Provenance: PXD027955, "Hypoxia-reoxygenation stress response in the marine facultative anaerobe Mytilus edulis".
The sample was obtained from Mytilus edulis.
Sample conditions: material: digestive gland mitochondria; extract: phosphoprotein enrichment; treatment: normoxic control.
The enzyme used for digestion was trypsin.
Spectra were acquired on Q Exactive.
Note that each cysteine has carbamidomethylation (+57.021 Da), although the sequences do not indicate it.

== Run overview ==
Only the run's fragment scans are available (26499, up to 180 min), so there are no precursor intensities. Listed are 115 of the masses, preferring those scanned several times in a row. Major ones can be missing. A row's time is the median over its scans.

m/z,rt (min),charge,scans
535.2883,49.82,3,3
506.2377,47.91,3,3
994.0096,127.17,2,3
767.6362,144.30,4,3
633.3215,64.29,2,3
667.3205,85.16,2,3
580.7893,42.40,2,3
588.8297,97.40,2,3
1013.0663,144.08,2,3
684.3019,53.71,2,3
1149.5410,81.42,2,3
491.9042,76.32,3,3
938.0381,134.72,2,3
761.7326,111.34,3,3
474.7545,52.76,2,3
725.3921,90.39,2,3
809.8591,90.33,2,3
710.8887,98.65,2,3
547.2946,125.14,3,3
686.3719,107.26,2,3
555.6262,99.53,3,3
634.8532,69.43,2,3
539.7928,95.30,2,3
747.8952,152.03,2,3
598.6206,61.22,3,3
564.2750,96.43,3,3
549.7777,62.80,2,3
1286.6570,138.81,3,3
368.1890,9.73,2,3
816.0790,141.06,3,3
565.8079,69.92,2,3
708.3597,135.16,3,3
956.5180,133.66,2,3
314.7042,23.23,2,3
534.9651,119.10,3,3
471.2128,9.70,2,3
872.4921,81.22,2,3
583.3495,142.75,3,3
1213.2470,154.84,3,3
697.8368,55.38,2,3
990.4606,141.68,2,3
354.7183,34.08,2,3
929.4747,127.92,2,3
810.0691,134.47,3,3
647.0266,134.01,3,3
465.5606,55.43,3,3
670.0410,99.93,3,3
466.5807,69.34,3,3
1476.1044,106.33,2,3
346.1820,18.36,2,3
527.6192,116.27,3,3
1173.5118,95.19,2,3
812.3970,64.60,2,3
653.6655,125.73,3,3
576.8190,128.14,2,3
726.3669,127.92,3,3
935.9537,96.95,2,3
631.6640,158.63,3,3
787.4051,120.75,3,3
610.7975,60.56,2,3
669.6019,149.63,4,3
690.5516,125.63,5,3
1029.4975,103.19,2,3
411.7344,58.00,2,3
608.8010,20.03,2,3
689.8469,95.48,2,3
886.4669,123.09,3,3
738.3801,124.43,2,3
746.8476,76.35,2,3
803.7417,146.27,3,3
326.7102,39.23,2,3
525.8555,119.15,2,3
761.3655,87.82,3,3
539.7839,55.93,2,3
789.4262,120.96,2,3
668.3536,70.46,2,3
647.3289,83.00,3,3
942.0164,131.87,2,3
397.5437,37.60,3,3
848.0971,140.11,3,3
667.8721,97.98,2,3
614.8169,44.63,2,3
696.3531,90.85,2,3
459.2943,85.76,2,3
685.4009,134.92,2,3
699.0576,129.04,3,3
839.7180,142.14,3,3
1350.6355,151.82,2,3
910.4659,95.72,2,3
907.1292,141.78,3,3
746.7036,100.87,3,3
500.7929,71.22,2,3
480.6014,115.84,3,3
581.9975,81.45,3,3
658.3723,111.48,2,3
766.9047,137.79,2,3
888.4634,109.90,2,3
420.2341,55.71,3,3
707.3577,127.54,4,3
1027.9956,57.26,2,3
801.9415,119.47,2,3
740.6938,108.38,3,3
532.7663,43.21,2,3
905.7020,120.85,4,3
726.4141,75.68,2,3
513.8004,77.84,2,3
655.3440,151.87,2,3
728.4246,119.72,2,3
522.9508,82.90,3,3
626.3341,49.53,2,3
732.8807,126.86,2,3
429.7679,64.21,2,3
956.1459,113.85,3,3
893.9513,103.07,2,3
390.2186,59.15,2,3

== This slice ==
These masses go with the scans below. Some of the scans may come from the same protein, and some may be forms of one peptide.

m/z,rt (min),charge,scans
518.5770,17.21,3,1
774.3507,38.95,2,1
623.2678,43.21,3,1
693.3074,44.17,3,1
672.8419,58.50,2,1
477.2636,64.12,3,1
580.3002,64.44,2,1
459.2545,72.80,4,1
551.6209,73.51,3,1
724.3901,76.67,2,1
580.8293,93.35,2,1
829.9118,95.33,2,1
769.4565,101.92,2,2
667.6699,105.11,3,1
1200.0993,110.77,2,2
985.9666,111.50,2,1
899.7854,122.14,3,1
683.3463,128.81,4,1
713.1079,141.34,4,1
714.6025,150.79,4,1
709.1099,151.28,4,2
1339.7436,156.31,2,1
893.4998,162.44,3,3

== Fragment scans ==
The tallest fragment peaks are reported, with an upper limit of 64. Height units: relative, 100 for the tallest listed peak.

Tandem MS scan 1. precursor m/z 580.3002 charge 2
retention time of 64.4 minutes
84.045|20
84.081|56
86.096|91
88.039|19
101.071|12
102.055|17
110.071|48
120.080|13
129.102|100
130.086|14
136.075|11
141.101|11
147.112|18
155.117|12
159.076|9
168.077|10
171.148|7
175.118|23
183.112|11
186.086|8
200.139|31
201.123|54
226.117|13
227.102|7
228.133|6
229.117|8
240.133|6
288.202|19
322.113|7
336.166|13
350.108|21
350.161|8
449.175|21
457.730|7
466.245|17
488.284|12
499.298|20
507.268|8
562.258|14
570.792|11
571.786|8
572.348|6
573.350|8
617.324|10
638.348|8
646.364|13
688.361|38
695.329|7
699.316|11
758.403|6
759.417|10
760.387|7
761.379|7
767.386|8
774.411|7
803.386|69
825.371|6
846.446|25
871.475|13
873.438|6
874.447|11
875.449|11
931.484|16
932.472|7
Rank 1: DLKDAEAELR (almost certain)
From: Direct IAP-binding protein with low pI (MEDL_28597, A0A8S3S2K6)
Assignments:
84.045: imm E-18
84.081: imm K-17
86.096: imm L/I
88.039: a1
102.055: imm E
175.118: y1
201.123: a2
229.117: b2
288.202: y2
457.730: y8-17^2
466.245: y8^2
488.284: y4
571.786: p-17^2
617.324: y5
688.361: y6
803.386: y7
931.484: y8

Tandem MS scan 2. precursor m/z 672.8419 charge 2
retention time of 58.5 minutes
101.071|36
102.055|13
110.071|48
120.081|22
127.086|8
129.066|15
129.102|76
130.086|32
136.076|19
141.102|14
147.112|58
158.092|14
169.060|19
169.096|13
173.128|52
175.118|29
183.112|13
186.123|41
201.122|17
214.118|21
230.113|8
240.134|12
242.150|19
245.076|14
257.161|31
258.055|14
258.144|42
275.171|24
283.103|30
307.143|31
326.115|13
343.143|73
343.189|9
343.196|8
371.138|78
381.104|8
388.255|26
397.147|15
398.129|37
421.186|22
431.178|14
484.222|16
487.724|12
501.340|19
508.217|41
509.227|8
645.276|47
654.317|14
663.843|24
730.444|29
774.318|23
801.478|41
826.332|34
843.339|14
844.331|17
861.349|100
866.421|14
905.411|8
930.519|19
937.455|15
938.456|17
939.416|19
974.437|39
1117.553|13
Rank 1: QGNDEATQLLQK (almost certain)
From: WFS1 (MEDL_56343, A0A8S3UPR6)
Assignments:
101.071: a1
102.055: imm E
129.102: y1-18
130.086: y1-17
147.112: y1
158.092: a2
169.060: b2-17
257.161: y2-18
258.144: y2-17
275.171: y2
283.103: b3-17
343.196: internal TQL
388.255: y3
397.147: b4-18
398.129: b4-17
501.340: y4
663.843: p-18^2
730.444: y6
801.478: y7
826.332: b8-18
844.331: b8
930.519: y8
939.416: b9-18

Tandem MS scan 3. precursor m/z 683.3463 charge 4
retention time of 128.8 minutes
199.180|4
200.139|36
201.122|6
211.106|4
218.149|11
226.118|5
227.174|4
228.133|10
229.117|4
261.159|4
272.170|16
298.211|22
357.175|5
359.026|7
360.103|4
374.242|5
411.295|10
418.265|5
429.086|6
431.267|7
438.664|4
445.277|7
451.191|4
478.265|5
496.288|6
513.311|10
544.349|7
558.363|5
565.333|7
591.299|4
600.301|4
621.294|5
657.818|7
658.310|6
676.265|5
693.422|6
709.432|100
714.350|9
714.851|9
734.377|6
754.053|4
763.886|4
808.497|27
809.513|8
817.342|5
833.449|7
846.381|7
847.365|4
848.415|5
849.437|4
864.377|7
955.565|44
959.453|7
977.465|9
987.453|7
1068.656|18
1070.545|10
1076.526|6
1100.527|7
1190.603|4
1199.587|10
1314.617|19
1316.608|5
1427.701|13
Rank 1: NLENPSHELGLVLDEDFDKFTVAK (almost certain)
From: Dystroglycan 1 (MEDL_35925, A0A8S3T149)
Assignments:
200.139: a2
201.122: y2-17
211.106: b2-17
218.149: y2
228.133: b2
357.175: b3
360.103: internal DED
418.265: y4
451.191: internal PSHE
478.265: y8^2
565.333: y5
591.299: y10-18^2
600.301: y10^2
621.294: internal PSHELG
657.818: y11^2
693.422: y6
714.350: y12^2
714.851: y12^2 13C
754.053: y20^3
763.886: y13^2
1070.545: y9
1199.587: y10
1314.617: y11
1427.701: y12

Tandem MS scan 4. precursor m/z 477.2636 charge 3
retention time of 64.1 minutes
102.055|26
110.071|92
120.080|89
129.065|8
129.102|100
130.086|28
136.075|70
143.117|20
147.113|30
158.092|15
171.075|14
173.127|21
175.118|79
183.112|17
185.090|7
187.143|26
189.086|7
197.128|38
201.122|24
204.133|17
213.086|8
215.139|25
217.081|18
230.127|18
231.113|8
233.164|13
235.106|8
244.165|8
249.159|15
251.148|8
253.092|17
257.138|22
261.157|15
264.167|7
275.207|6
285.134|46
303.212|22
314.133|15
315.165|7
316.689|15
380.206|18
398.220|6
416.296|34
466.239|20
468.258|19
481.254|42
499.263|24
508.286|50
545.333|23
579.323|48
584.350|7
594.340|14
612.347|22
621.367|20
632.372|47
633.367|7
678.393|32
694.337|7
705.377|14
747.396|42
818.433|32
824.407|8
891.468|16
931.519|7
Rank 1: HFLTLADSEIKR (almost certain)
From: WFS1 (MEDL_56343, A0A8S3UPR6)
Assignments:
102.055: imm E
110.071: imm H
120.080: imm F
158.092: y1-17
175.118: y1
187.143: internal LT-28
189.086: internal SE-28
197.128: internal LT-18
215.139: internal LT
217.081: internal SE
233.164: internal FL-28
257.138: a2
261.157: internal FL
264.167: y4-18^2
285.134: b2
303.212: y2
316.689: y5^2
380.206: b3-18
398.220: b3
416.296: y3
481.254: b4-18
499.263: b4
545.333: y4
584.350: a5
594.340: b5-18
612.347: b5
632.372: y5
747.396: y6
818.433: y7
931.519: y8

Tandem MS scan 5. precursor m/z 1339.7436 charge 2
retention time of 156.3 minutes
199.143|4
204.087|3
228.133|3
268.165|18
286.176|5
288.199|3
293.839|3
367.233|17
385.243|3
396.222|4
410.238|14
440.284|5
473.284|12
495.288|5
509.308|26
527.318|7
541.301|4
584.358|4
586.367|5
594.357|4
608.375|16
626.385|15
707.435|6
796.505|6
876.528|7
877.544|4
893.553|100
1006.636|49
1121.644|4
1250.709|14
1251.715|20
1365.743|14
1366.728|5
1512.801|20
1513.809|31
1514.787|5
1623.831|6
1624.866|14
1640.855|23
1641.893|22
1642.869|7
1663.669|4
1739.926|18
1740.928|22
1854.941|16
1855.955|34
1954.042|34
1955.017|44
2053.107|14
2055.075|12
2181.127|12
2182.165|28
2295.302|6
Rank 1: VVSVIGAVVDVQFDEDLPPILNALR (almost certain)
From: ATP synthase subunit beta (MEDL_31158, A0A8S3S6H1)
Assignments:
199.143: b2
228.133: internal VQ
268.165: b3-18
286.176: b3
288.199: y2
367.233: b4-18
385.243: b4
473.284: y4
509.308: internal PILNA
586.367: y5
608.375: b7-18
626.385: b7
707.435: b8-18
796.505: y7
876.528: y8-17
893.553: y8
1006.636: y9
1250.709: y11
1251.715: y11 13C
1365.743: y12
1512.801: y13
1513.809: y13 13C
1623.831: y14-17
1640.855: y14
1739.926: y15
1740.928: y15 13C
1854.941: y16
1855.955: y16 13C
1954.042: y17
2053.107: y18
2181.127: y20

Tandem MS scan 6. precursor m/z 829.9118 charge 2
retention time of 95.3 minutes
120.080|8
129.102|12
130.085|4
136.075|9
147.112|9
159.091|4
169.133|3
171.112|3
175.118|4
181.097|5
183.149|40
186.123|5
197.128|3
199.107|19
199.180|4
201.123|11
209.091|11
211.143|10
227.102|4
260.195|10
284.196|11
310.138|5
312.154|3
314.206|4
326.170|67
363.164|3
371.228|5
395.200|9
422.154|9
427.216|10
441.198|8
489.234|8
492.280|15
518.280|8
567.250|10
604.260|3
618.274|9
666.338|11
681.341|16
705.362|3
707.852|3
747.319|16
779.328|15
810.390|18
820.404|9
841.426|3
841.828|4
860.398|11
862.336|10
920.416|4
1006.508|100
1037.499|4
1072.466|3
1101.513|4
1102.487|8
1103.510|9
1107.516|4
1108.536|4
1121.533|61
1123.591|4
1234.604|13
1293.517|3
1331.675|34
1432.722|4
Rank 1: EPTPIDPVEYEELK (almost certain)
From: Small ribosomal subunit protein mS26 (MEDL_19207, A0A8S3R9F0)
Assignments:
129.102: y1-18
130.085: y1-17
136.075: imm Y
147.112: y1
169.133: internal PV-28
183.149: internal PI-28
197.128: internal PV
199.107: a2
209.091: b2-18
211.143: internal PI
227.102: b2
260.195: y2
310.138: b3-18
312.154: internal DPV
326.170: internal PID
371.228: y3-18
422.154: internal EYE
427.216: internal TPID
441.198: internal DPVE
489.234: internal PVEY
518.280: y4
618.274: internal PVEYE
666.338: y11^2
681.341: y5
707.852: y12-18^2
747.319: internal PVEYEE
810.390: y6
1006.508: y8
1103.510: y9-18
1121.533: y9
1234.604: y10
1331.675: y11
1432.722: y12

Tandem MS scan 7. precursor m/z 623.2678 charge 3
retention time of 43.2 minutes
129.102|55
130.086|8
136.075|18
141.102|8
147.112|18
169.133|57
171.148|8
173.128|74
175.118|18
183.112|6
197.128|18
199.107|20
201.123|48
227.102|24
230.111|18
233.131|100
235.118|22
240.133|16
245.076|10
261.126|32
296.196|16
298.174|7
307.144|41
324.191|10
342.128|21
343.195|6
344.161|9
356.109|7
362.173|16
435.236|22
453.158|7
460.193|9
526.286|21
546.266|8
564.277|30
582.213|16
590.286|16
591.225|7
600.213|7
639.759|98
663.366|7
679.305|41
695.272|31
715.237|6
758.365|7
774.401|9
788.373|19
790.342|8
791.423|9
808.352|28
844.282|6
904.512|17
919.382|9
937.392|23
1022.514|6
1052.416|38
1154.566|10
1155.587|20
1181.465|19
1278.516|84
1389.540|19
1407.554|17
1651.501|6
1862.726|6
Rank 1: M[+15.9949]ITVEPEDEEDEKCK (almost certain)
From: Uncharacterized protein (MEDL_4328, A0A8S3Q444)
Assignments:
129.102: y1-18
130.086: y1-17
147.112: y1
173.128: internal TV-28
183.112: internal TV-18
197.128: b2-64
199.107: internal EP-28
201.123: internal TV
227.102: internal EP
233.131: a2
245.076: internal ED
261.126: b2
298.174: b3-64
307.144: y2
342.128: internal PED
344.161: b3-18
362.173: b3
435.236: y3
460.193: y7-18^2
526.286: b5-64
546.266: y4-18
564.277: y4
590.286: b5
591.225: y9^2
600.213: internal PEDEE
639.759: y10^2
679.305: y5
695.272: y11-18^2
715.237: internal PEDEED
790.342: y6-18
808.352: y6
919.382: y7-18
937.392: y7
1052.416: y8
1181.465: y9
1278.516: y10
1389.540: y11-18
1407.554: y11

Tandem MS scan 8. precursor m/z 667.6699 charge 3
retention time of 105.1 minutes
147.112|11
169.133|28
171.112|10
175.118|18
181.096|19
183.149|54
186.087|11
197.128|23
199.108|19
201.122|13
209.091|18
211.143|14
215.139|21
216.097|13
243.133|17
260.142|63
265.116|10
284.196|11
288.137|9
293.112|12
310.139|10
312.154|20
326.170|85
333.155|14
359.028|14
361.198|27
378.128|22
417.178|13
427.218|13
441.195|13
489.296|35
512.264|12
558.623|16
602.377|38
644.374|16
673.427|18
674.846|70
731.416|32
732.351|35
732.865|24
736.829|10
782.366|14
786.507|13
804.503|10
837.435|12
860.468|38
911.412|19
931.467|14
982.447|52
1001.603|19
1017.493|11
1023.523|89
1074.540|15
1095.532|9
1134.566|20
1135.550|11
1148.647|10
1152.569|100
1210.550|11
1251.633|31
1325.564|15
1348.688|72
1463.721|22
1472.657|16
Compared with scan 6, the neutral mass is about 342.18 Da heavier. Moved by the same mass: that scan's y1 to 489.296 (y3 here), y2 to 602.377 (y4 here), y4 to 860.468 (y6 here), y5 to 1023.523 (y7 here), y6 to 1152.569 (y8 here).
Rank 1: EPTPIDPVEYEELKWR (almost certain)
From: Small ribosomal subunit protein mS26 (MEDL_19207, A0A8S3R9F0)
Assignments:
169.133: internal PV-28
175.118: y1
183.149: internal PI-28
197.128: internal PV
199.108: a2
209.091: b2-18
211.143: internal PI
215.139: internal EL-28
243.133: internal EL
265.116: internal EY-28
293.112: internal EY
310.139: b3-18
312.154: internal DPV
326.170: internal PID
361.198: y2
427.218: internal TPID
441.195: internal DPVE
489.296: y3
512.264: y7^2
558.623: y13^3
602.377: y4
674.846: y10^2
731.416: y5
732.351: y11^2
837.435: y13^2
860.468: y6
1023.523: y7
1134.566: y8-18
1135.550: y8-17
1152.569: y8
1251.633: y9
1348.688: y10
1463.721: y11

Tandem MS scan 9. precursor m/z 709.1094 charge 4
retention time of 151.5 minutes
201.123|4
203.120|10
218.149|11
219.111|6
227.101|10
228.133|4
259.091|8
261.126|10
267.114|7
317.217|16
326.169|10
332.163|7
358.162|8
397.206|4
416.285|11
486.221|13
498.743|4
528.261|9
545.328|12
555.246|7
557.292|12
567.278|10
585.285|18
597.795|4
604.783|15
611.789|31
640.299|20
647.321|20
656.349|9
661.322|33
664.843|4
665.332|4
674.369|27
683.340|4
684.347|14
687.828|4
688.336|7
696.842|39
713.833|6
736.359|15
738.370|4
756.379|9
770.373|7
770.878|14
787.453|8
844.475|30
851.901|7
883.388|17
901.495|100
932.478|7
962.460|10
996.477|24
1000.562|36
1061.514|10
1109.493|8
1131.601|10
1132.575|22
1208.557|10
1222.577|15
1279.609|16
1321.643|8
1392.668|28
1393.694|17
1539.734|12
Rank 1: IM[+15.9949]AGELDHLPEVAFYMVGGIEEVVAK (almost certain)
From: ATP synthase subunit beta (MEDL_31158, A0A8S3S6H1)
Assignments:
201.123: y2-17
218.149: y2
219.111: internal AF
227.101: internal PE
228.133: internal GGI
259.091: internal EE
261.126: b2
317.217: y3
326.169: internal PEV
332.163: b3
358.162: internal ELD
397.206: internal PEVA
416.285: y4
498.743: b9^2
545.328: y5
611.789: b11^2
661.322: b12^2
674.369: y6
696.842: b13^2
770.373: b14^2
787.453: y7
844.475: y8
851.901: b15^2
883.388: b8
901.495: y9
932.478: b9-64
996.477: b9
1000.562: y10
1131.601: y11
1222.577: b11
1321.643: b12
1392.668: b13
1539.734: b14

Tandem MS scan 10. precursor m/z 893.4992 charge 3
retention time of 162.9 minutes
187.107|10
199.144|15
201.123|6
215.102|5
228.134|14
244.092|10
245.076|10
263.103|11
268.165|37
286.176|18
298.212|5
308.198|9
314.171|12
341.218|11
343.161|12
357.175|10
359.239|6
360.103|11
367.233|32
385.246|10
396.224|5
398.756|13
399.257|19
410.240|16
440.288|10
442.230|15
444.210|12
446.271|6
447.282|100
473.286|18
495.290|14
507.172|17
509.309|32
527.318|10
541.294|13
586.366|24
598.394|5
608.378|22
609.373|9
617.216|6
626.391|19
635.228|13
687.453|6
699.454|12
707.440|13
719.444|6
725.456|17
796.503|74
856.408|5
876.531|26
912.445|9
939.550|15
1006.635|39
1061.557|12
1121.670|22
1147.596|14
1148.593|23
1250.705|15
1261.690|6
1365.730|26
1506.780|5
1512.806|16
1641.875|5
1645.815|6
The same neutral mass as scan 5, at another charge, but 7 min later. Shared peaks include scan 5's b7, y4, y5, y7, y9, y11, y12 and y13.
Rank 1: VVSVIGAVVDVQFDEDLPPILNALR (almost certain)
From: ATP synthase subunit beta (MEDL_31158, A0A8S3S6H1)
Assignments:
187.107: internal VS
199.144: b2
215.102: internal VD
228.134: internal VQ
245.076: internal DE
263.103: internal FD
268.165: b3-18
286.176: b3
308.198: internal LPP
314.171: internal VVD
341.218: internal ILN
343.161: internal DVQ
359.239: y3
360.103: internal DED
367.233: b4-18
385.246: b4
398.756: y7^2
399.257: internal VSVI
442.230: internal VDVQ
447.282: y8^2
473.286: y4
507.172: internal FDED
509.309: internal PILNA
586.366: y5
598.394: a7
608.378: b7-18
626.391: b7
699.454: y6
707.440: b8-18
725.456: b8
796.503: y7
876.531: y8-17
939.550: b10
1006.635: y9
1121.670: y10
1250.705: y11
1365.730: y12
1512.806: y13
Probably mixed in: SLQDIIAILGM[+15.9949]DELSEEDKLTVAR [z=3] - b2 201.123, b4 444.210, y4 446.271, y6 687.453, y10 1147.596

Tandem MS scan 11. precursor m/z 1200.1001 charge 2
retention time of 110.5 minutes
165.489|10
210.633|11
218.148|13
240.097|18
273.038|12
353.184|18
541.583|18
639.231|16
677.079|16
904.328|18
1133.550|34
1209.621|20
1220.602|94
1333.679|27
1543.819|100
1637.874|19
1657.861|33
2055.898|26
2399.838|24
Rank 1: EQLNQENPLLSTVEQEETVAK (highly likely)
From: Uncharacterized protein (MEDL_4328, A0A8S3Q444)
Assignments:
218.148: y2
240.097: b2-18
353.184: b3-18
1133.550: y10
1220.602: y11
1333.679: y12
1543.819: y14
1657.861: y15

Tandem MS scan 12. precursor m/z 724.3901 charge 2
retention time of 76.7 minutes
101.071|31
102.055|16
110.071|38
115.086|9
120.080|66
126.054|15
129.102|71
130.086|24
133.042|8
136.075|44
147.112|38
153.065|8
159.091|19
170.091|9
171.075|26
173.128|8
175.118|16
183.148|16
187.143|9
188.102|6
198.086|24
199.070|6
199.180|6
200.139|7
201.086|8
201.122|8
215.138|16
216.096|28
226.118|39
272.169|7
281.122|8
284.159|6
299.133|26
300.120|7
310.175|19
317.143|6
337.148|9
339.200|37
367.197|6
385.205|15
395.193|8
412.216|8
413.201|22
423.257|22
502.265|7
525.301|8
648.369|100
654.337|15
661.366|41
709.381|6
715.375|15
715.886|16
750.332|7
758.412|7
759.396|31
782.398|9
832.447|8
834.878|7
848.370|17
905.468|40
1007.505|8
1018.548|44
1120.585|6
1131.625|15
Rank 1: QSTLLEQPQLYK (almost certain)
From: Phospholipid-transporting ATPase (MEDL_37742, A0A8S3SYD0)
Assignments:
101.071: a1
102.055: imm E
129.102: y1-18
130.086: y1-17
136.075: imm Y
147.112: y1
187.143: internal TL-28
188.102: a2
198.086: b2-18
199.070: b2-17
215.138: internal TL
216.096: b2
226.118: internal QP
299.133: b3-18
300.120: b3-17
310.175: y2
317.143: b3
339.200: internal PQL
412.216: b4-18
413.201: b4-17
423.257: y3
502.265: internal PQLY
525.301: b5-18
648.369: y5
654.337: b6-18
715.375: p-18^2
759.396: y6-17
782.398: b7-18
905.468: y7
1007.505: b9-18
1018.548: y8
1120.585: b10-18
1131.625: y9

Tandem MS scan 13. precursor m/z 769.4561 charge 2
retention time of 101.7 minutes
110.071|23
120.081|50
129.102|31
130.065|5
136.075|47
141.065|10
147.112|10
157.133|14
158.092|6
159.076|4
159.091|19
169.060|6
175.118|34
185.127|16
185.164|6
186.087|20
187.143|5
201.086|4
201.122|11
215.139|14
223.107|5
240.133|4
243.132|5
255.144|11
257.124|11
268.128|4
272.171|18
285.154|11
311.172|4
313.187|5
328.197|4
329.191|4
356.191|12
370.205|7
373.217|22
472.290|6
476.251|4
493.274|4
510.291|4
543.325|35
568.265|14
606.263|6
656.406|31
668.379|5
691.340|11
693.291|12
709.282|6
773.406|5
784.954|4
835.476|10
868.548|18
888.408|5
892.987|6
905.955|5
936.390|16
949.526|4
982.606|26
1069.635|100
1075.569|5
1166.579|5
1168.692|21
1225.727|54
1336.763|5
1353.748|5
Rank 1: LAQGVSNVLLAVTPR (almost certain)
From: Uncharacterized protein (MEDL_4328, A0A8S3Q444)
Assignments:
157.133: a2
158.092: y1-17
175.118: y1
185.127: b2
186.087: internal QG
201.122: internal VT
255.144: y2-17
257.124: internal AQG
272.171: y2
285.154: internal QGV
313.187: b3
356.191: y3-17
370.205: b4
373.217: y3
472.290: y4
543.325: y5
656.406: y6
668.379: y13-18^2
868.548: y8
982.606: y9
1069.635: y10
1168.692: y11
1225.727: y12
1336.763: y13-17

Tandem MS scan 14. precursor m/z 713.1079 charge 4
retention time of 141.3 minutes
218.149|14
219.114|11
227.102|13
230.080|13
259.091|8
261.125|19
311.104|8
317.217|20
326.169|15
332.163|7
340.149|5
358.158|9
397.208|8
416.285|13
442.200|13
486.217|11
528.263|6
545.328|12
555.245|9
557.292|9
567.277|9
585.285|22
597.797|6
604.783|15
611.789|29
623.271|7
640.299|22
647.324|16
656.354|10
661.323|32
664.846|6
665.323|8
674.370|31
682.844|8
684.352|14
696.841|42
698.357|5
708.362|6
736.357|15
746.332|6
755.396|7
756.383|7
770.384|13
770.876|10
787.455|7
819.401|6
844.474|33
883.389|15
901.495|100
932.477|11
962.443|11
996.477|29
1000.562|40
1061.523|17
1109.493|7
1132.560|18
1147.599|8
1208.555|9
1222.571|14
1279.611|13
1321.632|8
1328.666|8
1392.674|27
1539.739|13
Compared with scan 9, the neutral mass is about 15.99 Da heavier. The peaks in common include that scan's y3, y4, y5, y6, y7, y8, y9 and y10. Moved by the same mass: scan 9's y11 to 1147.599.
Rank 1: IM[+15.9949]AGELDHLPEVAFYM[+15.9949]VGGIEEVVAK (almost certain)
From: ATP synthase subunit beta (MEDL_31158, A0A8S3S6H1)
Assignments:
218.149: y2
227.102: internal PE
259.091: internal EE
261.125: b2
311.104: internal YM[+15.9949]
317.217: y3
326.169: internal PEV
332.163: b3
340.149: internal ELD-18
358.158: internal ELD
397.208: internal PEVA
416.285: y4
442.200: b8^2
545.328: y5
611.789: b11^2
647.324: y12-17^2
656.354: y6-18
661.323: b12^2
674.370: y6
696.841: b13^2
746.332: b7
787.455: y7
819.401: b8-64
844.474: y8
883.389: b8
901.495: y9
932.477: b9-64
996.477: b9
1000.562: y10
1147.599: y11
1208.555: b22-18^2
1222.571: b11
1321.632: b12
1392.674: b13
1539.739: b14

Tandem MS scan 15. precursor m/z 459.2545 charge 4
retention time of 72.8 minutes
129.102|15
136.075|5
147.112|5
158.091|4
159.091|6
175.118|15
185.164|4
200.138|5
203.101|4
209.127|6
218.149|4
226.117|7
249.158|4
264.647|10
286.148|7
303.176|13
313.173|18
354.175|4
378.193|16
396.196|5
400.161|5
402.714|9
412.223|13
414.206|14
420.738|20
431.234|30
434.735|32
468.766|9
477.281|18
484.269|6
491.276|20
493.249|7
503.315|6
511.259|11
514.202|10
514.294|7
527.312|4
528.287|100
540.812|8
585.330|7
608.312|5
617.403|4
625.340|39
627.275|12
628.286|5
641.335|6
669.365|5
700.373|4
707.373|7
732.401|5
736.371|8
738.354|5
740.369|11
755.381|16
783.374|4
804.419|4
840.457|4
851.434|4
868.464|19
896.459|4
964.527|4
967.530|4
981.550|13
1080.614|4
Rank 1: LKDFHNLLVEPPQQR (highly likely)
From: Uncharacterized protein (MEDL_4328, A0A8S3Q444)
Assignments:
158.091: y1-17
175.118: y1
226.117: internal PQ
264.647: y4^2
286.148: y2-17
303.176: y2
313.173: y5^2
354.175: internal PQQ
378.193: b6^2
400.161: internal DFH
414.206: y3-17
431.234: y3
434.735: b7^2
491.276: b8^2
511.259: y4-17
514.202: internal DFHN
528.287: y4
540.812: b9^2
608.312: y5-17
625.340: y5
641.335: b5
736.371: y6-18
738.354: b6-17
755.381: b6
851.434: b7-17
868.464: b7
964.527: b8-17
981.550: b8
1080.614: b9

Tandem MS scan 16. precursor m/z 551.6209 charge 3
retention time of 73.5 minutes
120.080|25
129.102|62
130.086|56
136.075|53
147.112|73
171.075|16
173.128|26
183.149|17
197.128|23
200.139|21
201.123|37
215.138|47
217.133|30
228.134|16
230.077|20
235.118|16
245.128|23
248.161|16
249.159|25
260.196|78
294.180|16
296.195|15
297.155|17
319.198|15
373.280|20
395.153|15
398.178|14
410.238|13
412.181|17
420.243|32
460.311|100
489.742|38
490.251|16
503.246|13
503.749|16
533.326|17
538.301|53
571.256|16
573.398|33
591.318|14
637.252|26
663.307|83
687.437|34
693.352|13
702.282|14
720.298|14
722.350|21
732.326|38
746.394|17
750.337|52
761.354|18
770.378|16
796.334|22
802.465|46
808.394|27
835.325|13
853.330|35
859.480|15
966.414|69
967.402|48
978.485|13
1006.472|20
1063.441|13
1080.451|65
Rank 1: IYRDDSTDNISILK (almost certain)
From: Dystroglycan 1 (MEDL_35925, A0A8S3T149)
Assignments:
129.102: y1-18
130.086: y1-17
136.075: imm Y
147.112: y1
173.128: internal IS-28
200.139: internal NI-28
201.123: internal IS
217.133: b3^2
228.134: internal NI
230.077: internal DN
249.159: a2
260.196: y2
373.280: y3
460.311: y4
573.398: y5
663.307: b5
687.437: y6
732.326: b6-18
750.337: b6
770.378: y13^2
802.465: y7
966.414: b8
1080.451: b9

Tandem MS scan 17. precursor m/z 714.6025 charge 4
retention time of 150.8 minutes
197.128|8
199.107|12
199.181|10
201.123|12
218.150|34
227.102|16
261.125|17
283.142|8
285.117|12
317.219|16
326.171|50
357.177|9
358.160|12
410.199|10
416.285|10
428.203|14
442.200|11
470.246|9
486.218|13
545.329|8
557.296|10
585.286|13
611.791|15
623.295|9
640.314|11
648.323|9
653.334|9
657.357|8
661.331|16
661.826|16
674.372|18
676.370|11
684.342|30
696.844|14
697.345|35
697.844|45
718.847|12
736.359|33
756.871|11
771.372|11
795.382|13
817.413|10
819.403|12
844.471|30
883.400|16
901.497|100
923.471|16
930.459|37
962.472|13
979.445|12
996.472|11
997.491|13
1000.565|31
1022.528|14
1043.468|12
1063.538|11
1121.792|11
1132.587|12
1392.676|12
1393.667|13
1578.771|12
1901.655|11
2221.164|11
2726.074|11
Rank 1: none found

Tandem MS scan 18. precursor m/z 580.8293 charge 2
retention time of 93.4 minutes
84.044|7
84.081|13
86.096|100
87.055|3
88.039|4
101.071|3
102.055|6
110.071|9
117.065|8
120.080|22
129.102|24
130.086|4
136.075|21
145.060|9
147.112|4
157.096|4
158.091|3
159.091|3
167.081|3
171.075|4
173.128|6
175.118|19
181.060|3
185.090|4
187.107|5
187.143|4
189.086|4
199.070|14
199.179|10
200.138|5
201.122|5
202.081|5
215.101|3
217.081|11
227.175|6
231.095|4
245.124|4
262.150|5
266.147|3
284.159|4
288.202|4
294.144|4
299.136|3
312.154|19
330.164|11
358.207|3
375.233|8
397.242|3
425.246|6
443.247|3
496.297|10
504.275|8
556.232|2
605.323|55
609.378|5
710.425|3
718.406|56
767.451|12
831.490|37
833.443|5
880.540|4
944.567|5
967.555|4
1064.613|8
Rank 1: ESILITELSR (almost certain)
From: Uncharacterized protein (MEDL_48881, A0A8S3TYV0)
Assignments:
84.044: imm E-18
86.096: imm L/I
102.055: a1
158.091: y1-17
173.128: internal SI-28
175.118: y1
189.086: a2
199.070: b2-18
199.179: internal IL-28
201.122: internal SI
217.081: b2
227.175: internal IL
231.095: internal TE
245.124: y2-17
262.150: y2
312.154: b3-18
330.164: b3
358.207: y3-17
375.233: y3
443.247: b4
504.275: y4
605.323: y5
718.406: y6
831.490: y7
944.567: y8

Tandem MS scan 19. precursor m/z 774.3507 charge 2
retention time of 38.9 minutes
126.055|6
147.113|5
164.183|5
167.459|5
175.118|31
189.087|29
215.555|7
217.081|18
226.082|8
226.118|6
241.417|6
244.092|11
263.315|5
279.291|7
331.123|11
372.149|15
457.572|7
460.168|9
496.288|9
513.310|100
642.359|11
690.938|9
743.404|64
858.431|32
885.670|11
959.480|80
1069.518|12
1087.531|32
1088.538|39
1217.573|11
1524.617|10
Rank 1: unassigned

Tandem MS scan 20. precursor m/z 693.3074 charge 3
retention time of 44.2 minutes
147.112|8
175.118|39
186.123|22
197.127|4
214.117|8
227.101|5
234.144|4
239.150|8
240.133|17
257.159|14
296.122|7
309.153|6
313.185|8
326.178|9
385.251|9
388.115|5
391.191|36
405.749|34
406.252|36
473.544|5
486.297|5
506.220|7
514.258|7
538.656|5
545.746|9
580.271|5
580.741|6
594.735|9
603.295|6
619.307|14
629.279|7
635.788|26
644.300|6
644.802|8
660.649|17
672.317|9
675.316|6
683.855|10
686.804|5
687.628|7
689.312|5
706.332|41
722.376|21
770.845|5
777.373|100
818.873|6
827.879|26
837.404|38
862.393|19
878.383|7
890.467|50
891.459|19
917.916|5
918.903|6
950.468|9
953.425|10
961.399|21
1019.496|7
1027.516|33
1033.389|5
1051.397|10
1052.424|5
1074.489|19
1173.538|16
Rank 1: KQS[+79.9663]PEGSQEHLASIDTDR (highly likely)
From: Uncharacterized protein (MEDL_4328, A0A8S3Q444)
Assignments:
175.118: y1
227.101: internal PE
239.150: b2-18
240.133: b2-17
257.159: b2
326.178: b3-98
391.191: y3
506.220: y4
514.258: y9^2
545.746: b10-98^2
594.735: b10^2
619.307: y5
660.649: p-98^3
686.804: b12^2
687.628: p-17^3
689.312: y6-17
706.332: y6
770.845: y14-17^2
777.373: y7
818.873: y15-18^2
827.879: y15^2
862.393: y16-98^2
890.467: y8
953.425: b9-98
1027.516: y9
1033.389: b9-18
1051.397: b9

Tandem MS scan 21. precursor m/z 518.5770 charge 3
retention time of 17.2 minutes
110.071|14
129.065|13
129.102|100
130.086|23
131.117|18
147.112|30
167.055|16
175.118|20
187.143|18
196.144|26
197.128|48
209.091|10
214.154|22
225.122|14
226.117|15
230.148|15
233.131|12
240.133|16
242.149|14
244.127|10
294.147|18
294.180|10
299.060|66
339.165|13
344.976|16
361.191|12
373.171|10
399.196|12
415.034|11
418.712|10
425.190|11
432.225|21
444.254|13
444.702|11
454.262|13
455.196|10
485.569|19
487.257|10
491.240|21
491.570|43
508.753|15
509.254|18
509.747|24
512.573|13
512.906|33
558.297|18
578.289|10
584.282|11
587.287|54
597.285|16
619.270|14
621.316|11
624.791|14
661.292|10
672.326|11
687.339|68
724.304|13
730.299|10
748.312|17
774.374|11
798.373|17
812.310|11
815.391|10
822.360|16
Rank 1: QIDKEKEEEMM[+15.9949]K (highly likely); or QIDKEKEEEM[+15.9949]MK (less likely)
These differ only in where the modification sits.
From: Small ribosomal subunit protein mS26 (MEDL_19207, A0A8S3R9F0)
Assignments for the leading candidate:
129.102: y1-18
130.086: y1-17
147.112: y1
214.154: a2
225.122: b2-17
230.148: y2-64
242.149: b2
294.147: y2
339.165: b3-18
361.191: y3-64
425.190: y3
512.573: p-18^3
597.285: b5-17
619.270: y5-64
748.312: y6-64
812.310: y6

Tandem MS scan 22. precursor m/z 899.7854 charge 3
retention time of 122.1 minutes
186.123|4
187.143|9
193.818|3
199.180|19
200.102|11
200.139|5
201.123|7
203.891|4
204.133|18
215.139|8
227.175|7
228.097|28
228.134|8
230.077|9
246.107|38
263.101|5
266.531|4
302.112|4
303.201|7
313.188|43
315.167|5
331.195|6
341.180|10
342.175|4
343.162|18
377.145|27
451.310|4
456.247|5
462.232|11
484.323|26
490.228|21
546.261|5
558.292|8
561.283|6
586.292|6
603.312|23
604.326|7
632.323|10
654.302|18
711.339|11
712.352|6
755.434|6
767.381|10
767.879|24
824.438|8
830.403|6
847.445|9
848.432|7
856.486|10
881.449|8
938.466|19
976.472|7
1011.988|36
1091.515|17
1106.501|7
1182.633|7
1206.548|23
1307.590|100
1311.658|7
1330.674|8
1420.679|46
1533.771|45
Rank 1: no reliable match

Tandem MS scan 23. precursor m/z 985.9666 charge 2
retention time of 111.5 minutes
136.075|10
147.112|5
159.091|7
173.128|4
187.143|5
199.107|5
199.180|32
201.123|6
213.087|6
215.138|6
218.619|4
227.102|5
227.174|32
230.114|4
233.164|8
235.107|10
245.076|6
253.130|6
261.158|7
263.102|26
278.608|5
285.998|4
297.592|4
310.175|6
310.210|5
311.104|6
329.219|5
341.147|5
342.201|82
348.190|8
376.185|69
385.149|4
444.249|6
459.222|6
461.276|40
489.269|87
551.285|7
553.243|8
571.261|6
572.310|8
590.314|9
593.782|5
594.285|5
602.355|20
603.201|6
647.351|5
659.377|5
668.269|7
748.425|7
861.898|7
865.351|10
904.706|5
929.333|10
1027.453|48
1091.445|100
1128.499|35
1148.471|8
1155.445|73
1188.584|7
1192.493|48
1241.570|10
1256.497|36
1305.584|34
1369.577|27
Rank 1: LIDFIITPENM[+15.9949]DCM[+15.9949]VK (almost certain)
From: Uncharacterized protein (MEDL_4328, A0A8S3Q444)
Assignments:
147.112: y1
187.143: internal IT-28
199.107: internal TP
199.180: a2
215.138: internal IT
227.102: internal PE
227.174: b2
233.164: internal FI-28
235.107: internal DF-28
261.158: internal FI
263.102: internal DF
329.219: y3-64
341.147: internal PEN
342.201: b3
376.185: y3-17
461.276: a4
489.269: b4
553.243: y4
602.355: b5
668.269: y5
865.351: y7-64
1091.445: y9-64
1155.445: y9
1192.493: y10-64
1256.497: y10
1305.584: y11-64
1369.577: y11

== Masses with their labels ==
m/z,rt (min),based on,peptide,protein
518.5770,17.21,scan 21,QIDKEKEEEMM[+15.9949]K (site uncertain),Small ribosomal subunit protein mS26 (A0A8S3R9F0)
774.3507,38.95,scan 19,no label,-
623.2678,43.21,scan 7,M[+15.9949]ITVEPEDEEDEKCK,Uncharacterized protein (A0A8S3Q444)
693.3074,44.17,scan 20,KQS[+79.9663]PEGSQEHLASIDTDR,Uncharacterized protein (A0A8S3Q444)
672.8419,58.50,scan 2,QGNDEATQLLQK,WFS1 (A0A8S3UPR6)
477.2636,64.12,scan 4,HFLTLADSEIKR,WFS1 (A0A8S3UPR6)
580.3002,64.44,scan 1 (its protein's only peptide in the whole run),DLKDAEAELR,Direct IAP-binding protein with low pI (A0A8S3S2K6) (rests on one peptide)
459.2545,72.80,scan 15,LKDFHNLLVEPPQQR,Uncharacterized protein (A0A8S3Q444)
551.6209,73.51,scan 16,IYRDDSTDNISILK,Dystroglycan 1 (A0A8S3T149)
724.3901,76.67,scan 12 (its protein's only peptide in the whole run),QSTLLEQPQLYK,Phospholipid-transporting ATPase (A0A8S3SYD0) (rests on one peptide)
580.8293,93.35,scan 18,ESILITELSR,Uncharacterized protein (A0A8S3TYV0)
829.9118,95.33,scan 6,EPTPIDPVEYEELK,Small ribosomal subunit protein mS26 (A0A8S3R9F0)
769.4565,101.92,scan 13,LAQGVSNVLLAVTPR,Uncharacterized protein (A0A8S3Q444)
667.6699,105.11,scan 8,EPTPIDPVEYEELKWR,Small ribosomal subunit protein mS26 (A0A8S3R9F0)
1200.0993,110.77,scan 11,EQLNQENPLLSTVEQEETVAK,Uncharacterized protein (A0A8S3Q444)
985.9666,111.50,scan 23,LIDFIITPENM[+15.9949]DCM[+15.9949]VK,Uncharacterized protein (A0A8S3Q444)
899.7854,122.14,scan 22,no label,-
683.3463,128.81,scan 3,NLENPSHELGLVLDEDFDKFTVAK,Dystroglycan 1 (A0A8S3T149)
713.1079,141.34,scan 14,IM[+15.9949]AGELDHLPEVAFYM[+15.9949]VGGIEEVVAK,ATP synthase subunit beta (A0A8S3S6H1)
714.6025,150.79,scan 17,no label,-
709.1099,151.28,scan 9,IM[+15.9949]AGELDHLPEVAFYMVGGIEEVVAK,ATP synthase subunit beta (A0A8S3S6H1)
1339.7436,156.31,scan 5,VVSVIGAVVDVQFDEDLPPILNALR,ATP synthase subunit beta (A0A8S3S6H1)
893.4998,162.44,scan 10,VVSVIGAVVDVQFDEDLPPILNALR,ATP synthase subunit beta (A0A8S3S6H1)

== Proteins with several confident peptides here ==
- Scans 2 and 4: 2 peptides of WFS1 (MEDL_56343, A0A8S3UPR6). These scans cover residues 25-36 and 53-64 of its 638 residues.
- Scans 3 and 16: 2 peptides of Dystroglycan 1 (MEDL_35925, A0A8S3T149). These scans cover residues 566-589 and 600-613 of its 869 residues.
- Scans 5, 9, 10 and 14: 2 peptides of ATP synthase subunit beta (MEDL_31158, A0A8S3S6H1). These scans cover residues 57-81 and 472-497 of its 506 residues.
- Scans 6, 8 and 21: 3 peptides of Small ribosomal subunit protein mS26 (MEDL_19207, A0A8S3R9F0). These scans cover residues 50-65 and 137-148 of its 167 residues.
- Scans 7, 11, 13, 15, 20 and 23: 6 peptides of Uncharacterized protein (MEDL_4328, A0A8S3Q444). These scans cover residues 44-74, 189-209 and 239-286 of its 612 residues.